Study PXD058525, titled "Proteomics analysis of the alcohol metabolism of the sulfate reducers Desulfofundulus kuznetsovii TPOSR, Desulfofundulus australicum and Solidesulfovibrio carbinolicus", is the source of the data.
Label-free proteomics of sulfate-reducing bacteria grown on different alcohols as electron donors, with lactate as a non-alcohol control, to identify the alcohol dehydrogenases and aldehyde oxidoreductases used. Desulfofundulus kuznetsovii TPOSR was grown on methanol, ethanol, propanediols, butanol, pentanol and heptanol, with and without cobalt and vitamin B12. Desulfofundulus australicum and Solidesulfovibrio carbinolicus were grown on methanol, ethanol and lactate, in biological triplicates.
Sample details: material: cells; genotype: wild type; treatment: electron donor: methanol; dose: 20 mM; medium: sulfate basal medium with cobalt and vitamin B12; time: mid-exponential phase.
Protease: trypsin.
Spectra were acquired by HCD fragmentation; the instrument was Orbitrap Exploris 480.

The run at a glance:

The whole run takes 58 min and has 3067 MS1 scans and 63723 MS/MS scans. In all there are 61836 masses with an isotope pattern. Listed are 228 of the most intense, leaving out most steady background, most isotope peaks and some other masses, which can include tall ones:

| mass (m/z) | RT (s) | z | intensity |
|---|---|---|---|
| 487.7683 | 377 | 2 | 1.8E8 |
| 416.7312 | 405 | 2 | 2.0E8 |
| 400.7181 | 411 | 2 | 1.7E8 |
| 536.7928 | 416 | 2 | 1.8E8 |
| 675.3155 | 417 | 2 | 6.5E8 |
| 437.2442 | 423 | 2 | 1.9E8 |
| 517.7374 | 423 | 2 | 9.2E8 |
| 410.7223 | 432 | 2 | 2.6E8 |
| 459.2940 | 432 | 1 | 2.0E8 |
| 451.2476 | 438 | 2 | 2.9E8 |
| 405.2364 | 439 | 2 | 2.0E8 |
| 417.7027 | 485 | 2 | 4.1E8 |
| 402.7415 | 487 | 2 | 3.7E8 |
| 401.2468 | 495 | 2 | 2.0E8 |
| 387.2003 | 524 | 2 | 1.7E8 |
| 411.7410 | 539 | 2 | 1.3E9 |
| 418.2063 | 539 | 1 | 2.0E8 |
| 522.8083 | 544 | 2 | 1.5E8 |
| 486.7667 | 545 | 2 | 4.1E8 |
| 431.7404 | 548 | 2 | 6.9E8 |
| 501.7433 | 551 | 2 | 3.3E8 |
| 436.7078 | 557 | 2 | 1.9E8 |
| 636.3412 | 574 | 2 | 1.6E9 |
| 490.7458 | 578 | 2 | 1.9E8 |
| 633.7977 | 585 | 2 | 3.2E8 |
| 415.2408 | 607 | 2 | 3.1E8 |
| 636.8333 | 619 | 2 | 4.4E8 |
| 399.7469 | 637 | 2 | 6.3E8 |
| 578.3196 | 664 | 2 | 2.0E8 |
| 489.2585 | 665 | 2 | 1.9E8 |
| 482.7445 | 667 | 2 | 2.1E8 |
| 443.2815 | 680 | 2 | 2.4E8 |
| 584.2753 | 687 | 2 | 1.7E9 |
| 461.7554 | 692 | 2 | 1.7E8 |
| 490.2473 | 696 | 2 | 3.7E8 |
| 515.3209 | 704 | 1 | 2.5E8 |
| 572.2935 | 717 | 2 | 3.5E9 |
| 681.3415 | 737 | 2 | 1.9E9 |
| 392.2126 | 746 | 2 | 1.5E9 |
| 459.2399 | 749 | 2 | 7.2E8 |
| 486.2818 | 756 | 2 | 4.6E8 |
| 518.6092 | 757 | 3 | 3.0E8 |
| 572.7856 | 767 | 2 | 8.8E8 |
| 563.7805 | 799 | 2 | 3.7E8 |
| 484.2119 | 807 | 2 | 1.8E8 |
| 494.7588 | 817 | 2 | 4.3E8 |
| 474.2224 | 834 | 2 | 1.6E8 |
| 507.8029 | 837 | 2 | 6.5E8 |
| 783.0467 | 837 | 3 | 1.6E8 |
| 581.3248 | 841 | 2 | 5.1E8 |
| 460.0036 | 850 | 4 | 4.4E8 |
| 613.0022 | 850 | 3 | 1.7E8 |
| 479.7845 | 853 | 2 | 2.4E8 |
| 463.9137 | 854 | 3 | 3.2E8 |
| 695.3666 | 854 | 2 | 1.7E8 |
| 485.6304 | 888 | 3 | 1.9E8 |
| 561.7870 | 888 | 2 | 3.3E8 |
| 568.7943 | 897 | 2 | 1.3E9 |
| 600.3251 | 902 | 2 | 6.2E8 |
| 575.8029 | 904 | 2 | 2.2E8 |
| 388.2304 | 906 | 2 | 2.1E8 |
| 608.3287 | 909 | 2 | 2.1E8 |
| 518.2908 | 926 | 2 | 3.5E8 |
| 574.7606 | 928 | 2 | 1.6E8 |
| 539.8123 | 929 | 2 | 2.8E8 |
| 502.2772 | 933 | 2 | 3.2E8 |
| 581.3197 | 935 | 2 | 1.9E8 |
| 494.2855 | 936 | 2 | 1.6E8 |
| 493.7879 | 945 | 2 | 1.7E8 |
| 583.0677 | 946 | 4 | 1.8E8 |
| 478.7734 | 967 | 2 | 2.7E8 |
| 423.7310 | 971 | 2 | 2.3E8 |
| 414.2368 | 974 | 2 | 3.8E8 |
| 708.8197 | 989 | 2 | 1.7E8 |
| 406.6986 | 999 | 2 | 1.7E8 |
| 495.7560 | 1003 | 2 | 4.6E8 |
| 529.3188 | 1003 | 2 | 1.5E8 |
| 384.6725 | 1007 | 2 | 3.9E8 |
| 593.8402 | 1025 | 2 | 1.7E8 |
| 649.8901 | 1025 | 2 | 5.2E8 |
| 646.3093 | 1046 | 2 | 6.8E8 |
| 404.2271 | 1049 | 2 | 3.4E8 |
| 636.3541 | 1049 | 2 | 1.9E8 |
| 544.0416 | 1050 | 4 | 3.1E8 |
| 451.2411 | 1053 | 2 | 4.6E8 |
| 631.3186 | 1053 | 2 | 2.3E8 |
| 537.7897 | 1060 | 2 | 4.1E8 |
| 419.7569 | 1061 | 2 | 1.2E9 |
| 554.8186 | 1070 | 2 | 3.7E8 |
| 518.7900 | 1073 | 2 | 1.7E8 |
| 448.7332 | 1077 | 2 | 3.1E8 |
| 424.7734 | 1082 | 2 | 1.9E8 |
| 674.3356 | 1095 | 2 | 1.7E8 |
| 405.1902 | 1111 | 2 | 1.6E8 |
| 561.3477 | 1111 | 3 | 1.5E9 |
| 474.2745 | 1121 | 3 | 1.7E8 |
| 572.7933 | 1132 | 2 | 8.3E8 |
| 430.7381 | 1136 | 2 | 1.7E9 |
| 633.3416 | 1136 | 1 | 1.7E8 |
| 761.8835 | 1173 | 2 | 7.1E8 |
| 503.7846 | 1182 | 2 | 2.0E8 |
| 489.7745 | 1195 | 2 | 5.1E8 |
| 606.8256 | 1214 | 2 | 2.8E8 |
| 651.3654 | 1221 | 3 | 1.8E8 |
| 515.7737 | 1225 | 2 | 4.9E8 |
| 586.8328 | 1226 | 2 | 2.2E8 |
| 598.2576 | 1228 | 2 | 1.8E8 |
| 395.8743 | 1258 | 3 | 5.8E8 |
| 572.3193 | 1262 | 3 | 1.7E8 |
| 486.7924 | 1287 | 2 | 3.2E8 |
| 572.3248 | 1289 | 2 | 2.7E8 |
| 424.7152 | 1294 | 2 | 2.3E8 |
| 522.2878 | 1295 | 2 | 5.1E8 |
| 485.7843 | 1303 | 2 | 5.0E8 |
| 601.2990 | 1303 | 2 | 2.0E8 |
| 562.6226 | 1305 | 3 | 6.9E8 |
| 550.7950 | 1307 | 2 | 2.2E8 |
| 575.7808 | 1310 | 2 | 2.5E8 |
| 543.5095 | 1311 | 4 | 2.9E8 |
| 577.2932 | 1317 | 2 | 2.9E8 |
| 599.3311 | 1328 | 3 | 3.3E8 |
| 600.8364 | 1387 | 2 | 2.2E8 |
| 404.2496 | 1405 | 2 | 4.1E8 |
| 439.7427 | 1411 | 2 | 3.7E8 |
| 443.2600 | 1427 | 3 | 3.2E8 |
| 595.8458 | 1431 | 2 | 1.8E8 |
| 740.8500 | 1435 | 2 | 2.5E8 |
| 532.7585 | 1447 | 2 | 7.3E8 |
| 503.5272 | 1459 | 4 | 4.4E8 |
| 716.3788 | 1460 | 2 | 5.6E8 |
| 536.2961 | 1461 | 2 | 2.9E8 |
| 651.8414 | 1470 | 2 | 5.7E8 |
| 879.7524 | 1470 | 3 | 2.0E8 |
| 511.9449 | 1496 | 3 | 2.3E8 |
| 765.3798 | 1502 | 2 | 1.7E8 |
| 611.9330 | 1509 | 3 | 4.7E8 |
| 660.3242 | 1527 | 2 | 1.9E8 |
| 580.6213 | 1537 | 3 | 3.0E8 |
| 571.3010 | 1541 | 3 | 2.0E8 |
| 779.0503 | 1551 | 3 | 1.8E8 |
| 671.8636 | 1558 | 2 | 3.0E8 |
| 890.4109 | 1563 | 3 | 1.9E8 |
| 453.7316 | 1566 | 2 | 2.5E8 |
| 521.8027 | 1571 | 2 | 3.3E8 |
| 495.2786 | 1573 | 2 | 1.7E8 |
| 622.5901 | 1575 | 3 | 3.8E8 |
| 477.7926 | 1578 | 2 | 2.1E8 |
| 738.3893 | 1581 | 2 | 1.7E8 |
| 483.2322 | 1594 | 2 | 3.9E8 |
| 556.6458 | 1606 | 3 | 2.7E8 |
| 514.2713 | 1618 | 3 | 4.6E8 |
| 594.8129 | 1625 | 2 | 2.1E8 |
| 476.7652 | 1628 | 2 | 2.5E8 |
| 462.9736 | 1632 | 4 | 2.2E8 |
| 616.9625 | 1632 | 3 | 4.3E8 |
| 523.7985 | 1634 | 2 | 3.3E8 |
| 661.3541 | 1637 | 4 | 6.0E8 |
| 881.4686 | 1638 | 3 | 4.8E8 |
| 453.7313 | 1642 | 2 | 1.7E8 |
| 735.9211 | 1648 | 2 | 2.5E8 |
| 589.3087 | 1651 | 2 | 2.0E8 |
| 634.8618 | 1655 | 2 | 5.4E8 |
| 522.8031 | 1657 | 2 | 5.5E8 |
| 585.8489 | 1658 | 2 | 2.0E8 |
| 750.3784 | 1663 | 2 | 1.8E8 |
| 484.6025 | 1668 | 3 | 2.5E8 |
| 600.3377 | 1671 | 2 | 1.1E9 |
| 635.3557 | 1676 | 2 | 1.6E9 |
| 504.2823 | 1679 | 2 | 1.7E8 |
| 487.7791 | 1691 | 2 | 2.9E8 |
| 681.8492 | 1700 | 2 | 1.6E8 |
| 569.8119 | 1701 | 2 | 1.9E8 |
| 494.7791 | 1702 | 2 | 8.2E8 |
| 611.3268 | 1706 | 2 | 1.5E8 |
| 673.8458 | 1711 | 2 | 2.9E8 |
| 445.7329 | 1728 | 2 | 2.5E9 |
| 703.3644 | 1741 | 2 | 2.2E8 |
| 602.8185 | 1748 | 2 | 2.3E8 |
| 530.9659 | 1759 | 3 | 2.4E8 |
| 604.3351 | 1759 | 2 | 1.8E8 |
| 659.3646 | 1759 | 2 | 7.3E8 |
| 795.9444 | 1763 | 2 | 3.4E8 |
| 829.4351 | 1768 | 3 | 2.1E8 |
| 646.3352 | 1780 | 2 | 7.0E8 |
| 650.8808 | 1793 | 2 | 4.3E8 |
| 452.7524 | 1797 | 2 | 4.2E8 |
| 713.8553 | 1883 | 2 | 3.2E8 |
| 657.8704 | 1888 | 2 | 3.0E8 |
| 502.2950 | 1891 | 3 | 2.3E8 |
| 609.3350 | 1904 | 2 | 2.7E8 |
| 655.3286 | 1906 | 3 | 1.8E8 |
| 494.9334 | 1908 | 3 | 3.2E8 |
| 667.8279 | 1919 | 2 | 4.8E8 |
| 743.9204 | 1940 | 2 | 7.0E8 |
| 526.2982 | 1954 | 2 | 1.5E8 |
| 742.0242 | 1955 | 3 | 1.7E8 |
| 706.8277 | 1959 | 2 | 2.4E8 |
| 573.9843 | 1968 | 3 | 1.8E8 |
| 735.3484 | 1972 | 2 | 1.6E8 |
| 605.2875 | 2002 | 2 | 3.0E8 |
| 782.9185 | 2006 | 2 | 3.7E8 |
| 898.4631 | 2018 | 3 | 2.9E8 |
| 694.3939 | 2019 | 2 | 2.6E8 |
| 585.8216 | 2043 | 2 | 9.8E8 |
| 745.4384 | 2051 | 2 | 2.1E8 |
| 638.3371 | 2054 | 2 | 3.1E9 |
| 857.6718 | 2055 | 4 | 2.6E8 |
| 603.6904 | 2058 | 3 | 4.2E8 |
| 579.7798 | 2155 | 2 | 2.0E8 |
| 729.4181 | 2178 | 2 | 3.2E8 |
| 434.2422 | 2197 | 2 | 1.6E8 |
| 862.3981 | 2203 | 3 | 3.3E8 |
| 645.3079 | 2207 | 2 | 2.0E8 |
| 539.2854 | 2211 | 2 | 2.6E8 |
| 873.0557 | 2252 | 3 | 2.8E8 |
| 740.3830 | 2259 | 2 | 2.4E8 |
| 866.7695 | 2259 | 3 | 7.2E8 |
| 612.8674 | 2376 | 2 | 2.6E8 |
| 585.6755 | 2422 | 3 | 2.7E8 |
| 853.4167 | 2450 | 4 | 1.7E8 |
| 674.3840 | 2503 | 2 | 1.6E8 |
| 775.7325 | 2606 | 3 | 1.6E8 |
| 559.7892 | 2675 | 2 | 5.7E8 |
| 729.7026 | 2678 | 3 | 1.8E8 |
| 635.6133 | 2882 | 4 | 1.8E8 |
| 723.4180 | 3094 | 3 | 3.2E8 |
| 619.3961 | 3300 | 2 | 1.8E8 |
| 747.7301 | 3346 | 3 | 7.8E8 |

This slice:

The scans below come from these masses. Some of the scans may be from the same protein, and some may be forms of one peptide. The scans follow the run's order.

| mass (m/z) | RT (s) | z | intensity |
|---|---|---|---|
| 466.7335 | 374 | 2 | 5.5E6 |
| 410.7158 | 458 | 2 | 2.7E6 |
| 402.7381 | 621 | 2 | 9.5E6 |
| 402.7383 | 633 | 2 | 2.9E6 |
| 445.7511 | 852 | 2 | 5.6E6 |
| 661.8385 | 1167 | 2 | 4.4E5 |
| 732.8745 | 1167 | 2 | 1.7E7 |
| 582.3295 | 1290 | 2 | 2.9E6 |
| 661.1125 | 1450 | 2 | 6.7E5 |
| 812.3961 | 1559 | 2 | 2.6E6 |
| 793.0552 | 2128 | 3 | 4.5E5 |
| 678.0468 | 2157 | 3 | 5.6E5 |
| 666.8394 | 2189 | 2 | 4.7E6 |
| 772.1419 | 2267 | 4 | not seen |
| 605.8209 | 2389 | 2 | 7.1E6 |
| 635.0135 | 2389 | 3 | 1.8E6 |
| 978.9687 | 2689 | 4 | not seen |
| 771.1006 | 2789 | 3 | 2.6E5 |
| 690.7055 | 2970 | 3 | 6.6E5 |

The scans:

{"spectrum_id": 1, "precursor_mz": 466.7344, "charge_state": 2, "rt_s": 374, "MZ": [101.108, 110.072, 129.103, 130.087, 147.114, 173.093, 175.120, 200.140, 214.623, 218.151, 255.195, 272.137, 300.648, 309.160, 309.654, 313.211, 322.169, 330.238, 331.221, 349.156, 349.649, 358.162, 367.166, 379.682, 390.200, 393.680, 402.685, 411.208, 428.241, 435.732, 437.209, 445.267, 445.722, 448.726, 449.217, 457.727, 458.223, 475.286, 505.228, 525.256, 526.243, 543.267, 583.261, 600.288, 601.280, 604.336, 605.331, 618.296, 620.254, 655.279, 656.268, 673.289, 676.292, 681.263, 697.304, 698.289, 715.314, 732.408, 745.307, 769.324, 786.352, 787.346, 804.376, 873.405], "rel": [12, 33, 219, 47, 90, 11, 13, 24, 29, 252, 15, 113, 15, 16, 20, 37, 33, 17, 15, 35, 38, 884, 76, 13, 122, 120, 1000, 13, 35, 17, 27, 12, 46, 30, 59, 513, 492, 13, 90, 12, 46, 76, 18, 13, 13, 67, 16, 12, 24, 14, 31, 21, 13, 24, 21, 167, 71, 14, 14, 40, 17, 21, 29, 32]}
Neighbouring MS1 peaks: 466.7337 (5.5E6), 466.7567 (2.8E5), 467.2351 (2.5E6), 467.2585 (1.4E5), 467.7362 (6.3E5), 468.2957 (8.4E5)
Assignments: y1 at 147.114 | y2 at 218.151 | y4 at 390.200 | y5 at 505.228 | y6 at 620.254 | b2 at 313.211 | b3 at 428.241 | b4 at 543.267 | b4^2 at 272.137 | b5 at 600.288 | b5^2 at 300.648 | b6 at 715.314 | b6^2 at 358.162 | b7 at 786.352 | b7^2 at 393.680 | y1-18 at 129.103 | y1-17 at 130.087 | y2-18 at 200.140 | b3-17 at 411.208 | b4-18 at 525.256 | b4-17 at 526.243 | b5-17 at 583.261 | b6-18 at 697.304 | b6-17 at 698.289 | b6-18^2 at 349.156 | b6-17^2 at 349.649 | b7-17 at 769.324 | prec-18^2 at 457.727 | prec-17^2 at 458.223 | immonium K at 101.108
Proposed peptide: RRDDGDAK
Chance of being right: 99%

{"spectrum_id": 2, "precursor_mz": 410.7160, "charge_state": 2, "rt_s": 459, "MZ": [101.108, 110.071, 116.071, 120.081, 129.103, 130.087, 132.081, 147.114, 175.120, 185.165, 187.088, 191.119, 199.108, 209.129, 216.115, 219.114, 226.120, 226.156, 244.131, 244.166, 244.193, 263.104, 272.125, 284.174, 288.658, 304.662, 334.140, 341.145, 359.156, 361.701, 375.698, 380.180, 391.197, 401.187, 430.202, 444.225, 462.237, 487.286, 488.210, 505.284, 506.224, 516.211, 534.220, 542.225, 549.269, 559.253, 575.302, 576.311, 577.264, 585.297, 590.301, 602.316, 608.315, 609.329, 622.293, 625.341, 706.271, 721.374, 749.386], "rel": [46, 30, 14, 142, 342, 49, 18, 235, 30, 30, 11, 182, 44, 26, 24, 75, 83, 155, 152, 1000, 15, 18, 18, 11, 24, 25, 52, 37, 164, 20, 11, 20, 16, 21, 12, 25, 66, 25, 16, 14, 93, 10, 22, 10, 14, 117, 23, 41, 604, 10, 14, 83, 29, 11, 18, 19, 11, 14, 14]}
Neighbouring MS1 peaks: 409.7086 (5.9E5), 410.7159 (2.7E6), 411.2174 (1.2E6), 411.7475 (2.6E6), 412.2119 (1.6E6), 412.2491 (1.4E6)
Assignments: y1 at 147.114 | y2 at 244.166 | y4 at 487.286 | y5 at 602.316 | y6 at 749.386 | b2 at 219.114 | b3 at 334.140 | b4 at 462.237 | b5 at 577.264 | y1-18 at 129.103 | y1-17 at 130.087 | y2-18 at 226.156 | b4-18 at 444.225 | b5-18 at 559.253 | a2 at 191.119 | a5 at 549.269 | int(DK) at 244.131 | int(FD) at 263.104 | int(DKD) at 359.156 | int(FDK) at 391.197 | int(FDKD) at 506.224 | immonium K at 101.108 | immonium F at 120.081
Proposed peptide: AFDKDPK
Chance of being right: 99%

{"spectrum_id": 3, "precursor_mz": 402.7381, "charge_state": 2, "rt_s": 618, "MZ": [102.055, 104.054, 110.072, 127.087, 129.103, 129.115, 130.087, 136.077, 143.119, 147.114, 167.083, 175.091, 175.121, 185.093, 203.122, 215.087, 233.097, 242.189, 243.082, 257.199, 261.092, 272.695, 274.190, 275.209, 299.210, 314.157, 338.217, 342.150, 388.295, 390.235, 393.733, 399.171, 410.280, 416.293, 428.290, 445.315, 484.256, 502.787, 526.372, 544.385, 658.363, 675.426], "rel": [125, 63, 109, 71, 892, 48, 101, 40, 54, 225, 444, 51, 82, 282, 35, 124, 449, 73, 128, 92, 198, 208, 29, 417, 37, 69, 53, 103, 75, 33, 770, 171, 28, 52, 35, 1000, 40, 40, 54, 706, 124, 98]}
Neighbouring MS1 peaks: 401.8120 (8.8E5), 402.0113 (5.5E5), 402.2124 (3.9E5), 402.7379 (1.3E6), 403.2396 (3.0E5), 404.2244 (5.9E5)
Assignments: y1 at 147.114 | y2 at 275.209 | y3 at 388.295 | y4 at 445.315 | y5 at 544.385 | y5^2 at 272.695 | y6 at 675.426 | y6^2 at 338.217 | b2 at 261.092 | b6 at 658.363 | y1-18 at 129.103 | y1-17 at 130.087 | y2-18 at 257.199 | y4-17 at 428.290 | b2-18 at 243.082 | b3-18 at 342.150 | b4-18 at 399.171 | a1 at 102.055 | a2 at 233.097 | prec-18^2 at 393.733 | int(IK) at 242.189 | int(GIK) at 299.210 | immonium M at 104.054
Proposed peptide: EMVGIKK
Chance of being right: 99%

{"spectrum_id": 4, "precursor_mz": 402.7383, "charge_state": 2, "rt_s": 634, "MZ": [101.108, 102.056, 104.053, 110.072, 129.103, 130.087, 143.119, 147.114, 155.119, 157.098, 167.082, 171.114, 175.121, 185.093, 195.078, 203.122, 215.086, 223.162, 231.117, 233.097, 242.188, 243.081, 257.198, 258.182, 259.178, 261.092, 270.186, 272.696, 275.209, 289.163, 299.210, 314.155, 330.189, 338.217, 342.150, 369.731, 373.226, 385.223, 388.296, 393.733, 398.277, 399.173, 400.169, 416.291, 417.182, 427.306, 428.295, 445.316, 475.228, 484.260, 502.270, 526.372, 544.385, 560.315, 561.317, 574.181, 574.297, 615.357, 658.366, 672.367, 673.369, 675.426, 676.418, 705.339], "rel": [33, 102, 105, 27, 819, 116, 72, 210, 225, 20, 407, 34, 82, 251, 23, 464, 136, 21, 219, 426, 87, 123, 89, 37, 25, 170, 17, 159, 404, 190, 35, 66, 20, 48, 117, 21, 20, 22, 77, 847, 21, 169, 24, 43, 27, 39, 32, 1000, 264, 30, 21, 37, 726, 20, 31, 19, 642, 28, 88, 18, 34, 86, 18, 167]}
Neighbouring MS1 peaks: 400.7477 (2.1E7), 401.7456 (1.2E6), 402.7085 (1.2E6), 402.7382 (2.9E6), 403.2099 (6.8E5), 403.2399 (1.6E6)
The same precursor as scan 3 and at about the same time. The peaks in common include scan 3's y1, y2, y3, y4, y5, y5^2, y6 and y6^2.
Assignments: y1 at 147.114 | y2 at 275.209 | y3 at 388.296 | y4 at 445.316 | y4^2 at 223.162 | y5 at 544.385 | y5^2 at 272.696 | y6 at 675.426 | y6^2 at 338.217 | b2 at 261.092 | b4 at 417.182 | b6 at 658.366 | y1-18 at 129.103 | y1-17 at 130.087 | y2-18 at 257.198 | y2-17 at 258.182 | y4-18 at 427.306 | b2-18 at 243.081 | b3-18 at 342.150 | b4-18 at 399.173 | a1 at 102.056 | a2 at 233.097 | prec-18^2 at 393.733 | int(GI-28) at 143.119 | int(VG) at 157.098 | int(GI) at 171.114 | int(IK) at 242.188 | int(GIK) at 299.210 | int(VGIK) at 398.277 | immonium K at 101.108 | immonium M at 104.053
Proposed peptide: EMVGIKK
Chance of being right: 99%
Apparently also in the isolation window: VMVADGGR/2 at m/z 402.71, with y1 at 175.121 | b2 at 231.117 | y3 at 289.163 | b3 at 330.189 | y5 at 475.228 | y6 at 574.297 | y7 at 705.339

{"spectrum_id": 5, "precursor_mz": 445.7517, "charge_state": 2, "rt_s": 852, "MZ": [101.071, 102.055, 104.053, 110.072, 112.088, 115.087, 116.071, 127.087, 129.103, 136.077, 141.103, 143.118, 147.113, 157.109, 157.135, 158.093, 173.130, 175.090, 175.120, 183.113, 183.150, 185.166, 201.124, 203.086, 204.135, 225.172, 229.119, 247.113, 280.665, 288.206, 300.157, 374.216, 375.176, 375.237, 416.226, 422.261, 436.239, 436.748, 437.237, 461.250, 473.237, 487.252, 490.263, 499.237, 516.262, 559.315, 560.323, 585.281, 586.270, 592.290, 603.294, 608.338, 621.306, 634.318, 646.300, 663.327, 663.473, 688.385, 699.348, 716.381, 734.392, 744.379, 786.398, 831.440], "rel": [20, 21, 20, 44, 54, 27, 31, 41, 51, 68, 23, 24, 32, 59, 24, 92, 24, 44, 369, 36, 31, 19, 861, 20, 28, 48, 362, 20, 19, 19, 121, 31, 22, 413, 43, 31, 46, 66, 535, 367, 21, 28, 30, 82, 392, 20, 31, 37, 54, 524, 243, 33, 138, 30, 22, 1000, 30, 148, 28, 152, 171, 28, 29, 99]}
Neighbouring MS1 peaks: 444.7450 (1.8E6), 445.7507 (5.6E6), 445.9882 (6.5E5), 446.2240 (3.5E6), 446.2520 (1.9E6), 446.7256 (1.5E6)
Assignments: y1 at 175.120 | y2 at 288.206 | y3 at 375.237 | y4 at 490.263 | y5 at 621.306 | y6 at 734.392 | b4 at 516.262 | b5 at 603.294 | b6 at 716.381 | y1-18 at 157.109 | y1-17 at 158.093 | y4-17 at 473.237 | b4-17 at 499.237 | b5-18 at 585.281 | b5-17 at 586.270 | b6-17 at 699.348 | a6 at 688.385 | prec-18^2 at 436.748 | prec-17^2 at 437.237 | immonium M at 104.053 | immonium R-17 at 112.088
Proposed peptide: RIMDSIR
Chance of being right: 99%
Apparently also in the isolation window: DLAMSQAR/2 at m/z 446.22, with b2 at 229.119 | b3 at 300.157 | y3 at 374.216 | y4 at 461.250 | y5 at 592.290 | y6 at 663.327

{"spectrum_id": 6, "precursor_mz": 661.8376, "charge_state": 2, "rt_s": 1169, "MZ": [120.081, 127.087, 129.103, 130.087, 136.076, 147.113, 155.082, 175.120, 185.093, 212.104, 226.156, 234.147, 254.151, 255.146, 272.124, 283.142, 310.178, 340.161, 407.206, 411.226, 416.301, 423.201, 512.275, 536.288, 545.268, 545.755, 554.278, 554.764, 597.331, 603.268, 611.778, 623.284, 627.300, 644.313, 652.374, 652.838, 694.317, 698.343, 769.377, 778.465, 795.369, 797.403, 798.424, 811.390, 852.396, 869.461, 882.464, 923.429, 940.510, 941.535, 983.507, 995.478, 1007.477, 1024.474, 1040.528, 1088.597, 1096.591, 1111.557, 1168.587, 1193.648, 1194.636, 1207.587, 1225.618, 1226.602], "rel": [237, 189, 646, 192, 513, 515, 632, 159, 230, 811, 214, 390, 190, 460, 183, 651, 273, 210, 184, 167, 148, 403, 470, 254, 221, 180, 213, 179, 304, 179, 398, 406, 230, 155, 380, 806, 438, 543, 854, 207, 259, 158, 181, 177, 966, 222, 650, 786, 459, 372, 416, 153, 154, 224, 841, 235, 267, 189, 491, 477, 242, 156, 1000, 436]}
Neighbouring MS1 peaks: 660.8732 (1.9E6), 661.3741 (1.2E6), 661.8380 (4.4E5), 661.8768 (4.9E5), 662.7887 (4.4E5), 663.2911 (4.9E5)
Assignments: y1 at 147.113 | y2 at 310.178 | y3 at 411.226 | y4 at 512.275 | y5 at 627.300 | y6 at 698.343 | y7 at 769.377 | y8 at 882.464 | y9 at 983.507 | y10 at 1040.528 | y11 at 1111.557 | y12 at 1168.587 | y13 at 1225.618 | b2 at 155.082 | b3 at 212.104 | b4 at 283.142 | b5 at 340.161 | b10 at 811.390 | y1-18 at 129.103 | y1-17 at 130.087 | y13-18 at 1207.587 | b6-18 at 423.201 | b7-18 at 536.288 | b12-18 at 995.478 | a2 at 127.087 | a4 at 255.146 | prec-18^2 at 652.838 | immonium Y at 136.076
Proposed peptide: PGGAGTLAADTTYK
Chance of being right: 99%

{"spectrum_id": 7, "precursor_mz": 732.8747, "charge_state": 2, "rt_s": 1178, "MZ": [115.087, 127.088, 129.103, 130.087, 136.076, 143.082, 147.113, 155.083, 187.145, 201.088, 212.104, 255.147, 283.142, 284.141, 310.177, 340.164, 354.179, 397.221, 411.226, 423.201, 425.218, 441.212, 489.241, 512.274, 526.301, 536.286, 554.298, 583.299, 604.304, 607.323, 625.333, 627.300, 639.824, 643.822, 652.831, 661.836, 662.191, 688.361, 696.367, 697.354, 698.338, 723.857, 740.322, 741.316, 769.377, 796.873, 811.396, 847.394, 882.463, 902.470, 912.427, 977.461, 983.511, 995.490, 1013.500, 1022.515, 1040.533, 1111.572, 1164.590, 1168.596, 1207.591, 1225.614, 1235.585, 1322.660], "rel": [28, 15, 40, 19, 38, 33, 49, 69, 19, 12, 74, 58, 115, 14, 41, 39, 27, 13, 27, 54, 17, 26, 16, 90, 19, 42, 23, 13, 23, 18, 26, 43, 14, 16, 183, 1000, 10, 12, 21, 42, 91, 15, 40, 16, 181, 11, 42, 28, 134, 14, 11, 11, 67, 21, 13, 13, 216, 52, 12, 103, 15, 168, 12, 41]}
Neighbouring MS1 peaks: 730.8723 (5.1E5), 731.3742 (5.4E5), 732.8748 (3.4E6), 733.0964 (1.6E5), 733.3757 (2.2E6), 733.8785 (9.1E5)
Against scan 6, this peptide measures about 142.07 Da heavier. The two peak together, so the shorter may have broken off the longer in the ion source. Shared peaks include that scan's y6, y7, y8, y9, y10, y11, y12 and y13. Moved by the same mass: scan 6's b3 to 354.179 (b5 here), b4 to 425.218 (b6 here).
Assignments: y1 at 147.113 | y2 at 310.177 | y3 at 411.226 | y4 at 512.274 | y5 at 627.300 | y6 at 698.338 | y7 at 769.377 | y8 at 882.463 | y9 at 983.511 | y10 at 1040.533 | y11 at 1111.572 | y12 at 1168.596 | y13 at 1225.614 | y14 at 1322.660 | y14^2 at 661.836 | y15^2 at 697.354 | b2 at 143.082 | b5 at 354.179 | b6 at 425.218 | b9 at 696.367 | y1-18 at 129.103 | y1-17 at 130.087 | y10-18 at 1022.515 | y13-18 at 1207.591 | y13-18^2 at 604.304 | y14-18^2 at 652.831 | a2 at 115.087 | a6 at 397.221 | int(PG-28) at 127.088 | int(PG) at 155.083 | int(PGG) at 212.104 | int(APGG) at 283.142 | int(PGGAG) at 340.164 | int(PGGAGT) at 441.212 | immonium Y at 136.076
Proposed peptide: AAPGGAGTLAADTTYK
Chance of being right: 99%

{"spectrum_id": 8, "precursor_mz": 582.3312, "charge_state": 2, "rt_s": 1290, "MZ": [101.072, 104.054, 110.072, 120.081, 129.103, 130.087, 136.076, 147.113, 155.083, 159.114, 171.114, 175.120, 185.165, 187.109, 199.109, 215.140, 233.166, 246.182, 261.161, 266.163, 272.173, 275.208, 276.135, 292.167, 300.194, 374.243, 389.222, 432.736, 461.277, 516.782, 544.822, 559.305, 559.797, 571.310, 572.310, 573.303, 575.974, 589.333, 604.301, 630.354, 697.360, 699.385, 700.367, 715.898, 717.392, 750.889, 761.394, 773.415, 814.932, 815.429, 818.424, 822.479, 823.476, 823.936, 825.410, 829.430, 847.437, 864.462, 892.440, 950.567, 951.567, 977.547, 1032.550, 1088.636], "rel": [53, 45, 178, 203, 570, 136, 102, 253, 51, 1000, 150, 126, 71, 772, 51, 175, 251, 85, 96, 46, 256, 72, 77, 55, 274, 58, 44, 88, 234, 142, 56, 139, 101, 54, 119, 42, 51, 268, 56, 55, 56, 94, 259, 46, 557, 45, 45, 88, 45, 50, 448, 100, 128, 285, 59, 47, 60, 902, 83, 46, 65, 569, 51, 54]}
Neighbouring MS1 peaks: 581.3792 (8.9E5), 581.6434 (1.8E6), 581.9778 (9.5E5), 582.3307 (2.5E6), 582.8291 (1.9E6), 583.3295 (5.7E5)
Assignments: y1 at 147.113 | y2 at 246.182 | y3 at 374.243 | y4 at 461.277 | y5 at 589.333 | y6 at 717.392 | y7 at 864.462 | y7^2 at 432.736 | y8 at 977.547 | b2 at 187.109 | b3 at 300.194 | y1-18 at 129.103 | y1-17 at 130.087 | y5-17 at 572.310 | y6-18 at 699.385 | y6-17 at 700.367 | y7-17 at 847.437 | a2 at 159.114 | int(LF-28) at 233.166 | int(LF) at 261.161 | int(FQ) at 276.135 | int(LFQ) at 389.222 | immonium Q at 101.072 | immonium F at 120.081
Proposed peptide: SVLFQQSQVK
Chance of being right: 99%

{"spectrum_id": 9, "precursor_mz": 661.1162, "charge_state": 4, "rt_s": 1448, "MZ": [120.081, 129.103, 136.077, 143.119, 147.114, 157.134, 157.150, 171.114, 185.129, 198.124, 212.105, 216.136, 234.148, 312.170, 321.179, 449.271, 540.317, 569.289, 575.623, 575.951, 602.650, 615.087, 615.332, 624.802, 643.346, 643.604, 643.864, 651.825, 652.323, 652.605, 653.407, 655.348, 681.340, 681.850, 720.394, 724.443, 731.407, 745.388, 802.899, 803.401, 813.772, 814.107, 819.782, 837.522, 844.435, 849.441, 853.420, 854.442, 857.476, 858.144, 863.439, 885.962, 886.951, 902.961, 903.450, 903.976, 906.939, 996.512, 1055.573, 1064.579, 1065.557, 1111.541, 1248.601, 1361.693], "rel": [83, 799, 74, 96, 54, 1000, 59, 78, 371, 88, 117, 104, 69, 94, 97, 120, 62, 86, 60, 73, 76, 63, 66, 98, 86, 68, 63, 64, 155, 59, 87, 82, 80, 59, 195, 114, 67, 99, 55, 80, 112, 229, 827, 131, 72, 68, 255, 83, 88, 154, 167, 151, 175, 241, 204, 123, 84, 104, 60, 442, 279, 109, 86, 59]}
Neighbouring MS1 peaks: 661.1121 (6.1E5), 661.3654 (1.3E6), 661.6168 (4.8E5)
Assignments: no assignments
Proposed peptide: unidentified

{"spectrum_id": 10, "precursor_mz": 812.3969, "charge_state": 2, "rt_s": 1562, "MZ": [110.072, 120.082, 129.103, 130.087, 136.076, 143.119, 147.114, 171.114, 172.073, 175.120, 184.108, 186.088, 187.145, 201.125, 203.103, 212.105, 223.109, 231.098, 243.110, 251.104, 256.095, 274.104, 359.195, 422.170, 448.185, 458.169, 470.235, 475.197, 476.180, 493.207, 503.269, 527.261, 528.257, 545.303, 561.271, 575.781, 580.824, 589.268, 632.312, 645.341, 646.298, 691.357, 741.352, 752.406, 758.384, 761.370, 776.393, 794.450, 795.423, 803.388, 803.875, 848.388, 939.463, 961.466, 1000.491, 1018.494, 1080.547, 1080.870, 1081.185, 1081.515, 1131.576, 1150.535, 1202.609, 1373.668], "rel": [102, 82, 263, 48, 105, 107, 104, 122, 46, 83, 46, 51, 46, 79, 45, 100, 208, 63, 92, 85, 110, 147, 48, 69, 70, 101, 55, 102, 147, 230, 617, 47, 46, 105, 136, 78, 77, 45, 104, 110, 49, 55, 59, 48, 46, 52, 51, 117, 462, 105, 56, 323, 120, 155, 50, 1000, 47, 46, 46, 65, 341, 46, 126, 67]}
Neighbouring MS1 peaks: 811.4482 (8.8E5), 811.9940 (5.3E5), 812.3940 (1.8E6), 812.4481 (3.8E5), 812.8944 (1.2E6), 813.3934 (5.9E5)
Assignments: y1 at 147.114 | y5 at 503.269 | y6 at 632.312 | y8 at 848.388 | y9 at 961.466 | y10 at 1018.494 | y11 at 1131.576 | y12 at 1202.609 | y14 at 1373.668 | b2 at 251.104 | b4 at 422.170 | b5 at 493.207 | b8 at 776.393 | y1-18 at 129.103 | y1-17 at 130.087 | y10-18 at 1000.491 | b5-18 at 475.197 | b5-17 at 476.180 | b6-17 at 589.268 | b8-18 at 758.384 | a2 at 223.109 | prec-18^2 at 803.388 | prec-17^2 at 803.875 | int(IG-28) at 143.119 | int(IG) at 171.114 | int(GN) at 172.073 | int(NA) at 186.088 | int(LS) at 201.125 | int(GNA) at 243.110 | immonium Y at 136.076
Proposed peptide: SYGNAIGLSEEPGAMK
Chance of being right: 99%

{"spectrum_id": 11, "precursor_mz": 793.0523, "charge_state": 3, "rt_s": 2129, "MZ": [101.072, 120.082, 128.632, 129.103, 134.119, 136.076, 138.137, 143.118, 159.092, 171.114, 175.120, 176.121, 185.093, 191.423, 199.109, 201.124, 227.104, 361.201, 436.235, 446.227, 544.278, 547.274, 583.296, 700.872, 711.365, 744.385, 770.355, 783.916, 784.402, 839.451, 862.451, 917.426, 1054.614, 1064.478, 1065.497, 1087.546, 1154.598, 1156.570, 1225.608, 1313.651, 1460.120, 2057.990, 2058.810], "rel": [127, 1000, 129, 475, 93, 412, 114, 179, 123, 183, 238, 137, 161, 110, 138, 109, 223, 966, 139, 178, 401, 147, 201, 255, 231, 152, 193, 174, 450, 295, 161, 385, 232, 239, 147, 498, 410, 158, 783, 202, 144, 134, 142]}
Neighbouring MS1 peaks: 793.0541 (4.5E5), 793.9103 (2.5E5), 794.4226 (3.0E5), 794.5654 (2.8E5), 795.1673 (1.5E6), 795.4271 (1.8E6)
Assignments: y4 at 446.227 | y5 at 547.274 | y8 at 862.451 | y10 at 1087.546 | y10^2 at 544.278 | y12 at 1313.651 | b4 at 436.235 | b7 at 770.355 | b8 at 917.426 | b9 at 1064.478 | y1-18 at 129.103 | immonium Q at 101.072 | immonium F at 120.082 | immonium Y at 136.076
Proposed peptide: ANHLYGNFFPEPQAMLTPDSK
Chance of being right: 90%

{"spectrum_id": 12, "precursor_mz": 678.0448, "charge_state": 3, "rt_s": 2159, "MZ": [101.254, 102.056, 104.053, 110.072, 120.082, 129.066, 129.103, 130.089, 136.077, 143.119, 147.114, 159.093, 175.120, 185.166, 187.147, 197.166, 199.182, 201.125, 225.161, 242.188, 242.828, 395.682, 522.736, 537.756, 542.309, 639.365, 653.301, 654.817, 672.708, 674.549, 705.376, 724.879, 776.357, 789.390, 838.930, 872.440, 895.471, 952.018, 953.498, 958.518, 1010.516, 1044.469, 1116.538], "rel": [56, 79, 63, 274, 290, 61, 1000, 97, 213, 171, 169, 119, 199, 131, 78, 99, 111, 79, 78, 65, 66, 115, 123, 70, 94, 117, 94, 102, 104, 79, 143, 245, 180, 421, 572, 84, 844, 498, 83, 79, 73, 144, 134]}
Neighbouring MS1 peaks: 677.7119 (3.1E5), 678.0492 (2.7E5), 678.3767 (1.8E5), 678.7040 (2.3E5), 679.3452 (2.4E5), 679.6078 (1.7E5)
Assignments: y1 at 175.120 | y12^2 at 724.879 | y13^2 at 789.390 | y14^2 at 838.930 | y15^2 at 895.471 | y16^2 at 952.018 | b2 at 242.188 | y4-17 at 542.309 | y5-17 at 639.365 | b2-17 at 225.161 | immonium E at 102.056 | immonium M at 104.053 | immonium F at 120.082
Proposed peptide: KLLVESMNAFLEPIRDR selected as M+1
Chance of being right: 90%

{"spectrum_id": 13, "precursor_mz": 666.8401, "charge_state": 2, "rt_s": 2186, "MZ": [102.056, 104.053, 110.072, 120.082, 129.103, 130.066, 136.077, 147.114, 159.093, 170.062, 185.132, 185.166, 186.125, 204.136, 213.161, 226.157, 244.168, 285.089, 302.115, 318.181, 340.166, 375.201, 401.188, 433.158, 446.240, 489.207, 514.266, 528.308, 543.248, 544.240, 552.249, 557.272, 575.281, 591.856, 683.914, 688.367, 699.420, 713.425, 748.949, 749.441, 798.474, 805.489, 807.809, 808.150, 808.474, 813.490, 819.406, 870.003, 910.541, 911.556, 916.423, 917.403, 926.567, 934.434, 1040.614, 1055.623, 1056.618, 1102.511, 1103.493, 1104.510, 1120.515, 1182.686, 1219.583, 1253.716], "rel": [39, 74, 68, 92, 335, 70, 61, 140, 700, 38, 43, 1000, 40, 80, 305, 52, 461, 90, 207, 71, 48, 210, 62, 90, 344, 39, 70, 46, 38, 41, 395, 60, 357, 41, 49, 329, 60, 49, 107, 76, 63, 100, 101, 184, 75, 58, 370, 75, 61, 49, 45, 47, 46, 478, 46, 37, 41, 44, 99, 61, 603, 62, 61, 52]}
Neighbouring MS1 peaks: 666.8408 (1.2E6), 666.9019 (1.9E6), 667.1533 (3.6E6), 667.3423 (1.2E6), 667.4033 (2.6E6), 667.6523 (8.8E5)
Assignments: y1 at 147.114 | y2 at 204.136 | y3 at 318.181 | y4 at 375.201 | y5 at 446.240 | y6 at 575.281 | y7 at 688.367 | y8 at 819.406 | y9 at 934.434 | y10 at 1120.515 | y11 at 1219.583 | b2 at 213.161 | b4 at 514.266 | y1-18 at 129.103 | y2-18 at 186.125 | y6-18 at 557.272 | y9-18 at 916.423 | y9-17 at 917.403 | y10-18 at 1102.511 | y10-17 at 1103.493 | y10-17^2 at 552.249 | a2 at 185.166 | int(WD) at 302.115 | int(WDM) at 433.158 | int(DMLE) at 489.207 | immonium E at 102.056 | immonium M at 104.053 | immonium W at 159.093
Proposed peptide: LVWDMLEAGNGK
Chance of being right: 99%

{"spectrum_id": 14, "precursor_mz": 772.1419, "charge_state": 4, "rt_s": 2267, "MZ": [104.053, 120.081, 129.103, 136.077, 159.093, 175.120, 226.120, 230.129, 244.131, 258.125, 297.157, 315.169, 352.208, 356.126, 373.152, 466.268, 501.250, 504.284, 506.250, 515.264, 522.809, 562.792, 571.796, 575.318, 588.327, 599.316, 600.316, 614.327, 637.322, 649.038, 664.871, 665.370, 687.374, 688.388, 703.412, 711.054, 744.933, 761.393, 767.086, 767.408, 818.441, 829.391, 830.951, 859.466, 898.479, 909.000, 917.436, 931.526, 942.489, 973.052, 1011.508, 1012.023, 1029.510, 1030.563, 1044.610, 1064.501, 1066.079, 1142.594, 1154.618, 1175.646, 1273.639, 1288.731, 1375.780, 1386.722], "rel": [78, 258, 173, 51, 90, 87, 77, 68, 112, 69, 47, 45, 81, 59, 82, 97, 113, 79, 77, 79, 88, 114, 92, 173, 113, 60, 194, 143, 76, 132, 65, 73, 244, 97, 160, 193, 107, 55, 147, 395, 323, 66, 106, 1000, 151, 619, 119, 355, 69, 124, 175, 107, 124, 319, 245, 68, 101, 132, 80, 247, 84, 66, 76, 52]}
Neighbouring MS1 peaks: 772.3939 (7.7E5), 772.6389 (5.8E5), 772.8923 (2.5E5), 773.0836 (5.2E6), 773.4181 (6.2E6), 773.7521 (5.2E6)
Relative to scan 11, the neutral mass is about 708.40 Da heavier. The peaks in common include that scan's b8 and b9. Moved by the same mass, divided by the ion's charge: scan 11's y4 to 1154.618 (y11 here), y10^2 to 898.479 (y17^2 here).
Assignments: y1 at 175.120 | y6 at 614.327 | y11 at 1154.618 | y17^2 at 898.479 | y17^3 at 599.316 | y19^2 at 1011.508 | b8 at 917.436 | b9 at 1064.501 | immonium M at 104.053 | immonium F at 120.081 | immonium Y at 136.077
Proposed peptide: ANHLYGNFFPEPQAMLTPDSKLPGLDGR
Chance of being right: 60%
Apparently also in the isolation window: WADKVGGDISIMLLDKASLER/3 at m/z 773.08, with b2 at 258.125 | b3 at 373.152 | b4 at 501.250 | y5 at 575.318 | b5 at 600.316 | y6 at 703.412 | y7 at 818.441 | b8 at 829.391 | y8 at 931.526 | b10 at 1029.510 | y9 at 1044.610 | b11 at 1142.594 | y10 at 1175.646 | b12 at 1273.639 | y11 at 1288.731 | b13 at 1386.722

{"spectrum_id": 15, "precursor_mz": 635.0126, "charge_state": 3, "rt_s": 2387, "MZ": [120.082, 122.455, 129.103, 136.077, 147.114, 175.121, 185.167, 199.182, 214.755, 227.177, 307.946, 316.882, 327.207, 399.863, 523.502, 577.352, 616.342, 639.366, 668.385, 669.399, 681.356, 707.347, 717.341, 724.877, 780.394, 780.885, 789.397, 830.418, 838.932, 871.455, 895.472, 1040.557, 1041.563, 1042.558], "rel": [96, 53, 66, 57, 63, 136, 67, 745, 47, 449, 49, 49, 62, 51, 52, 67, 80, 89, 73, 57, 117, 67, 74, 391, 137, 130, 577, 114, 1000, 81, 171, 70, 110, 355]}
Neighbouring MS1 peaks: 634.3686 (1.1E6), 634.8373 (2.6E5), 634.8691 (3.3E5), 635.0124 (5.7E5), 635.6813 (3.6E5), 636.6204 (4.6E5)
Assignments: y1 at 175.121 | y11^2 at 681.356 | y12^2 at 724.877 | y13^2 at 789.397 | y14^2 at 838.932 | y15^2 at 895.472 | b2 at 227.177 | y5-17 at 639.366 | y13-18^2 at 780.394 | y13-17^2 at 780.885 | y14-17^2 at 830.418 | a2 at 199.182 | immonium F at 120.082
Proposed peptide: LLVESMNAFLEPIRDR
Chance of being right: 90%

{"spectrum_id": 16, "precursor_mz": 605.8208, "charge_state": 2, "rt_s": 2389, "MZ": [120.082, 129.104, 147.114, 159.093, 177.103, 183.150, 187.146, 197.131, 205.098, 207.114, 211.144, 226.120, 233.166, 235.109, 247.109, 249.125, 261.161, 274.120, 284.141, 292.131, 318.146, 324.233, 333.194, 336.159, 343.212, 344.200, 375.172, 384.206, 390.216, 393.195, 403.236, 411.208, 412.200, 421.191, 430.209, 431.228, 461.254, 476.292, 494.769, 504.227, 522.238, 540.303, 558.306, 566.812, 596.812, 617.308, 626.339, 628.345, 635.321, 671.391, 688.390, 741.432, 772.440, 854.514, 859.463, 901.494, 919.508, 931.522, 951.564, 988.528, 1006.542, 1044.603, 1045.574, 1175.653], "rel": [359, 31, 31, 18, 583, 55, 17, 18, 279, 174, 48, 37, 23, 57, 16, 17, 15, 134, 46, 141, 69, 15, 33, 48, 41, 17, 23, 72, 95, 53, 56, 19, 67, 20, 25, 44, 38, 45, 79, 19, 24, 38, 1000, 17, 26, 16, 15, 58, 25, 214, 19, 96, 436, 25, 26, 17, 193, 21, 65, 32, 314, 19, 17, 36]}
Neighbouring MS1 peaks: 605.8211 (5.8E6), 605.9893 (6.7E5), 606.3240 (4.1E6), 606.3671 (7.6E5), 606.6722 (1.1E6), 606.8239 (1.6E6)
Assignments: y1 at 147.114 | y2 at 333.194 | y3 at 390.216 | y4 at 461.254 | y5 at 558.306 | y6 at 671.391 | y7 at 772.440 | y8 at 919.508 | y9 at 1006.542 | b2 at 205.098 | b3 at 292.131 | y1-18 at 129.104 | y8-18 at 901.494 | y9-18 at 988.528 | y9-18^2 at 494.769 | b3-18 at 274.120 | b4-18 at 421.191 | b5-18 at 522.238 | b6-18 at 635.321 | a2 at 177.103 | prec-18^2 at 596.812 | int(IP-28) at 183.150 | int(FS-28) at 207.114 | int(IP) at 211.144 | int(PAG) at 226.120 | int(FS) at 235.109 | int(FT) at 249.125 | int(SFT-18) at 318.146 | int(SFT) at 336.159 | int(PAGW) at 412.200 | immonium F at 120.082 | immonium W at 159.093
Proposed peptide: GFSFTIPAGWK
Chance of being right: 99%
Apparently also in the isolation window: FLPILGIDPAR/2 at m/z 606.36, with b2 at 261.161 | y3 at 343.212 | y6 at 628.345 | y7 at 741.432 | y8 at 854.514 | y9 at 951.564

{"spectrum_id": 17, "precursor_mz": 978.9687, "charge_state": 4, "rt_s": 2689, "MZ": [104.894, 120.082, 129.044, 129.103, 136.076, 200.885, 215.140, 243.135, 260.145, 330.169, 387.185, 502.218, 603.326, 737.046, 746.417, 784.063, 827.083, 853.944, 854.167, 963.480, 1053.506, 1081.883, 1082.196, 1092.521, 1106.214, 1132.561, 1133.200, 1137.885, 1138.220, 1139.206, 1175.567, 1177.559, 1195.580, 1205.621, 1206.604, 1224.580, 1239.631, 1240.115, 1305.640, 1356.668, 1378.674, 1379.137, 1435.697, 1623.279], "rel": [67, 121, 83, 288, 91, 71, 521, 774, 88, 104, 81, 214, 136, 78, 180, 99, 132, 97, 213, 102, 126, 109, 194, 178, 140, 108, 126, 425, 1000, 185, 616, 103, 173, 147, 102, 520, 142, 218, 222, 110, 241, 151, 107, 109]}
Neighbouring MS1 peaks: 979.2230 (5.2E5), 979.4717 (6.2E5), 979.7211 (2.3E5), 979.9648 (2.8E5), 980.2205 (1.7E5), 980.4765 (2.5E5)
Assignments: y5 at 603.326 | y8 at 963.480 | y9 at 1092.521 | y10 at 1205.621 | y20^2 at 1175.567 | y21^2 at 1239.631 | y23^2 at 1378.674 | y30^3 at 1137.885 | b2 at 243.135 | b3 at 330.169 | b4 at 387.185 | b5 at 502.218 | a2 at 215.140 | int(MK) at 260.145 | immonium F at 120.082 | y30^3+i at 1138.220
Proposed peptide: LESGDPASESALFMKPGTSWGFQFHLEQMTPSFPR
Chance of being right: 90%

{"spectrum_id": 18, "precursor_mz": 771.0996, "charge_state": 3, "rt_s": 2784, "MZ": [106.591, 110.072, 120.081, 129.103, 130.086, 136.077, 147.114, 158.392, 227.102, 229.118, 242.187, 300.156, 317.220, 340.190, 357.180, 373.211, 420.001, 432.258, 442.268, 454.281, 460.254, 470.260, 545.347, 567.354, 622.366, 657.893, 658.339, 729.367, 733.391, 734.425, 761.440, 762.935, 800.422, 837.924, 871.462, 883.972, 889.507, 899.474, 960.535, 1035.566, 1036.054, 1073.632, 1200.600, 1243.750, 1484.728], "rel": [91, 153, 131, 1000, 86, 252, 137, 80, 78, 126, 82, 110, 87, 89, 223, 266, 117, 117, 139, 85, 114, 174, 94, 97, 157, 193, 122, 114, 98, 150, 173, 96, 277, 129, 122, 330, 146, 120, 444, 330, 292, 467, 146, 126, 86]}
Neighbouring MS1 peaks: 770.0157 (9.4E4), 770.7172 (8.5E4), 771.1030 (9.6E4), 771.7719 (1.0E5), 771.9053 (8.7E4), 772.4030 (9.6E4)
Assignments: y1 at 147.114 | y3 at 373.211 | y6 at 658.339 | y7 at 729.367 | y8 at 800.422 | y9 at 899.474 | y11 at 1200.600 | y16^2 at 883.972 | y19^2 at 1035.566 | b2 at 242.187 | b5 at 545.347 | y1-18 at 129.103 | y1-17 at 130.086 | int(PEL) at 340.190 | int(AGLD) at 357.180 | int(PELVK) at 567.354 | immonium F at 120.081
Proposed peptide: IKGFVPELVKDWVAAGLDPEK
Chance of being right: 90%

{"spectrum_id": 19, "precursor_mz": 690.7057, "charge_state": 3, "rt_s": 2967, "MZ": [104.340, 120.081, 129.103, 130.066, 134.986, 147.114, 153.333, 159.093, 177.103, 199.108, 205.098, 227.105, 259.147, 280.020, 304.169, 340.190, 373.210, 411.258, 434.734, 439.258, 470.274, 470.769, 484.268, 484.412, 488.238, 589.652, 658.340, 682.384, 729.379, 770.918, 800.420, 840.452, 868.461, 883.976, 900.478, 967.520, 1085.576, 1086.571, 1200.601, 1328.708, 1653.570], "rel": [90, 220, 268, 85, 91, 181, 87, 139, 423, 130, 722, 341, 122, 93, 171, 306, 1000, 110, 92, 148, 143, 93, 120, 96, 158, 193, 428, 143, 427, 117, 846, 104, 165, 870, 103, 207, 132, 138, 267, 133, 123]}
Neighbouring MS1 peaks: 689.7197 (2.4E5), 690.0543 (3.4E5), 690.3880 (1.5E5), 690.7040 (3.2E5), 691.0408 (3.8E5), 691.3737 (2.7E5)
Compared with scan 18, the neutral mass is about 241.18 Da lighter. Recurring here: scan 18's y1, y3, y6, y7, y8, y11 and y16^2. Shifted by that mass: scan 18's b5 to 304.169 (b3 here).
Assignments: y1 at 147.114 | y3 at 373.210 | y4 at 488.238 | y6 at 658.340 | y7 at 729.379 | y8 at 800.420 | y10 at 1085.576 | y11 at 1200.601 | y12 at 1328.708 | y14^2 at 770.918 | y16^2 at 883.976 | y16^3 at 589.652 | b2 at 205.098 | b3 at 304.169 | y1-18 at 129.103 | y2-17^2 at 130.066 | b9-18 at 967.520 | b9-18^2 at 484.268 | b16-18^2 at 840.452 | a2 at 177.103 | int(PE-28) at 199.108 | int(PE) at 227.105 | int(PEL) at 340.190 | int(VPEL) at 439.258 | int(PELVKD) at 682.384 | immonium F at 120.081 | immonium W at 159.093 | y10+i at 1086.571
Proposed peptide: GFVPELVKDWVAAGLDPEK
Chance of being right: 99%

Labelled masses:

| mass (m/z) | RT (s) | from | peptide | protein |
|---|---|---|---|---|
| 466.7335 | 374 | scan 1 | RRDDGDAK | DUF1795 domain-containing protein (A0A4P6HZL8) |
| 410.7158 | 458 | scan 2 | AFDKDPK | trpS |
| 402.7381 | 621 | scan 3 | EMVGIKK | DUF1795 domain-containing protein (A0A4P6HZL8) |
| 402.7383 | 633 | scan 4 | EMVGIKK | DUF1795 domain-containing protein (A0A4P6HZL8) |
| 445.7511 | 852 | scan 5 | RIMDSIR | DUF1795 domain-containing protein (A0A4P6HZL8) |
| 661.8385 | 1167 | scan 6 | PGGAGTLAADTTYK | DUF1795 domain-containing protein (A0A4P6HZL8) |
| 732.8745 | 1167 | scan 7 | AAPGGAGTLAADTTYK | DUF1795 domain-containing protein (A0A4P6HZL8) |
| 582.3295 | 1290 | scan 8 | SVLFQQSQVK | trpS |
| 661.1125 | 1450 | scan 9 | not assigned | - |
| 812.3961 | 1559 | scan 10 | SYGNAIGLSEEPGAMK | trpS |
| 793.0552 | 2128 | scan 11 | ANHLYGNFFPEPQAMLTPDSK | trpS |
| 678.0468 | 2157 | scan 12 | KLLVESMNAFLEPIRDR selected as M+1 | trpS |
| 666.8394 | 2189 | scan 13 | LVWDMLEAGNGK | trpS |
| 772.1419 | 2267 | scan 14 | ANHLYGNFFPEPQAMLTPDSKLPGLDGR (uncertain) | trpS, if the peptide is right |
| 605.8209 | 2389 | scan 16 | GFSFTIPAGWK | DUF1795 domain-containing protein (A0A4P6HZL8) |
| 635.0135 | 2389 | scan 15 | LLVESMNAFLEPIRDR | trpS |
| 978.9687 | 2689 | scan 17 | LESGDPASESALFMKPGTSWGFQFHLEQMTPSFPR | DUF1795 domain-containing protein (A0A4P6HZL8) |
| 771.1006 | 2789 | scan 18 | IKGFVPELVKDWVAAGLDPEK | trpS |
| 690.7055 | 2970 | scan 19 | GFVPELVKDWVAAGLDPEK | trpS |

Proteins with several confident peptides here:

- Scans 1, 3, 4, 5, 6, 7, 16 and 17: 7 peptides of DUF1795 domain-containing protein (C3Y92_06290, A0A4P6HZL8, Solidesulfovibrio carbinolicus). These scans cover residues 53-68, 73-118, 131-137, 143-150 and 204-210 of its 213 residues.
- Scans 2, 8, 10, 11, 12, 13, 15, 18 and 19: 9 peptides of Tryptophan--tRNA ligase (trpS, A0A4P6HIJ7, Solidesulfovibrio carbinolicus). These scans cover residues 63-93, 173-193, 205-220, 278-294 and 297-315 of its 335 residues. Scan 14 may belong here too.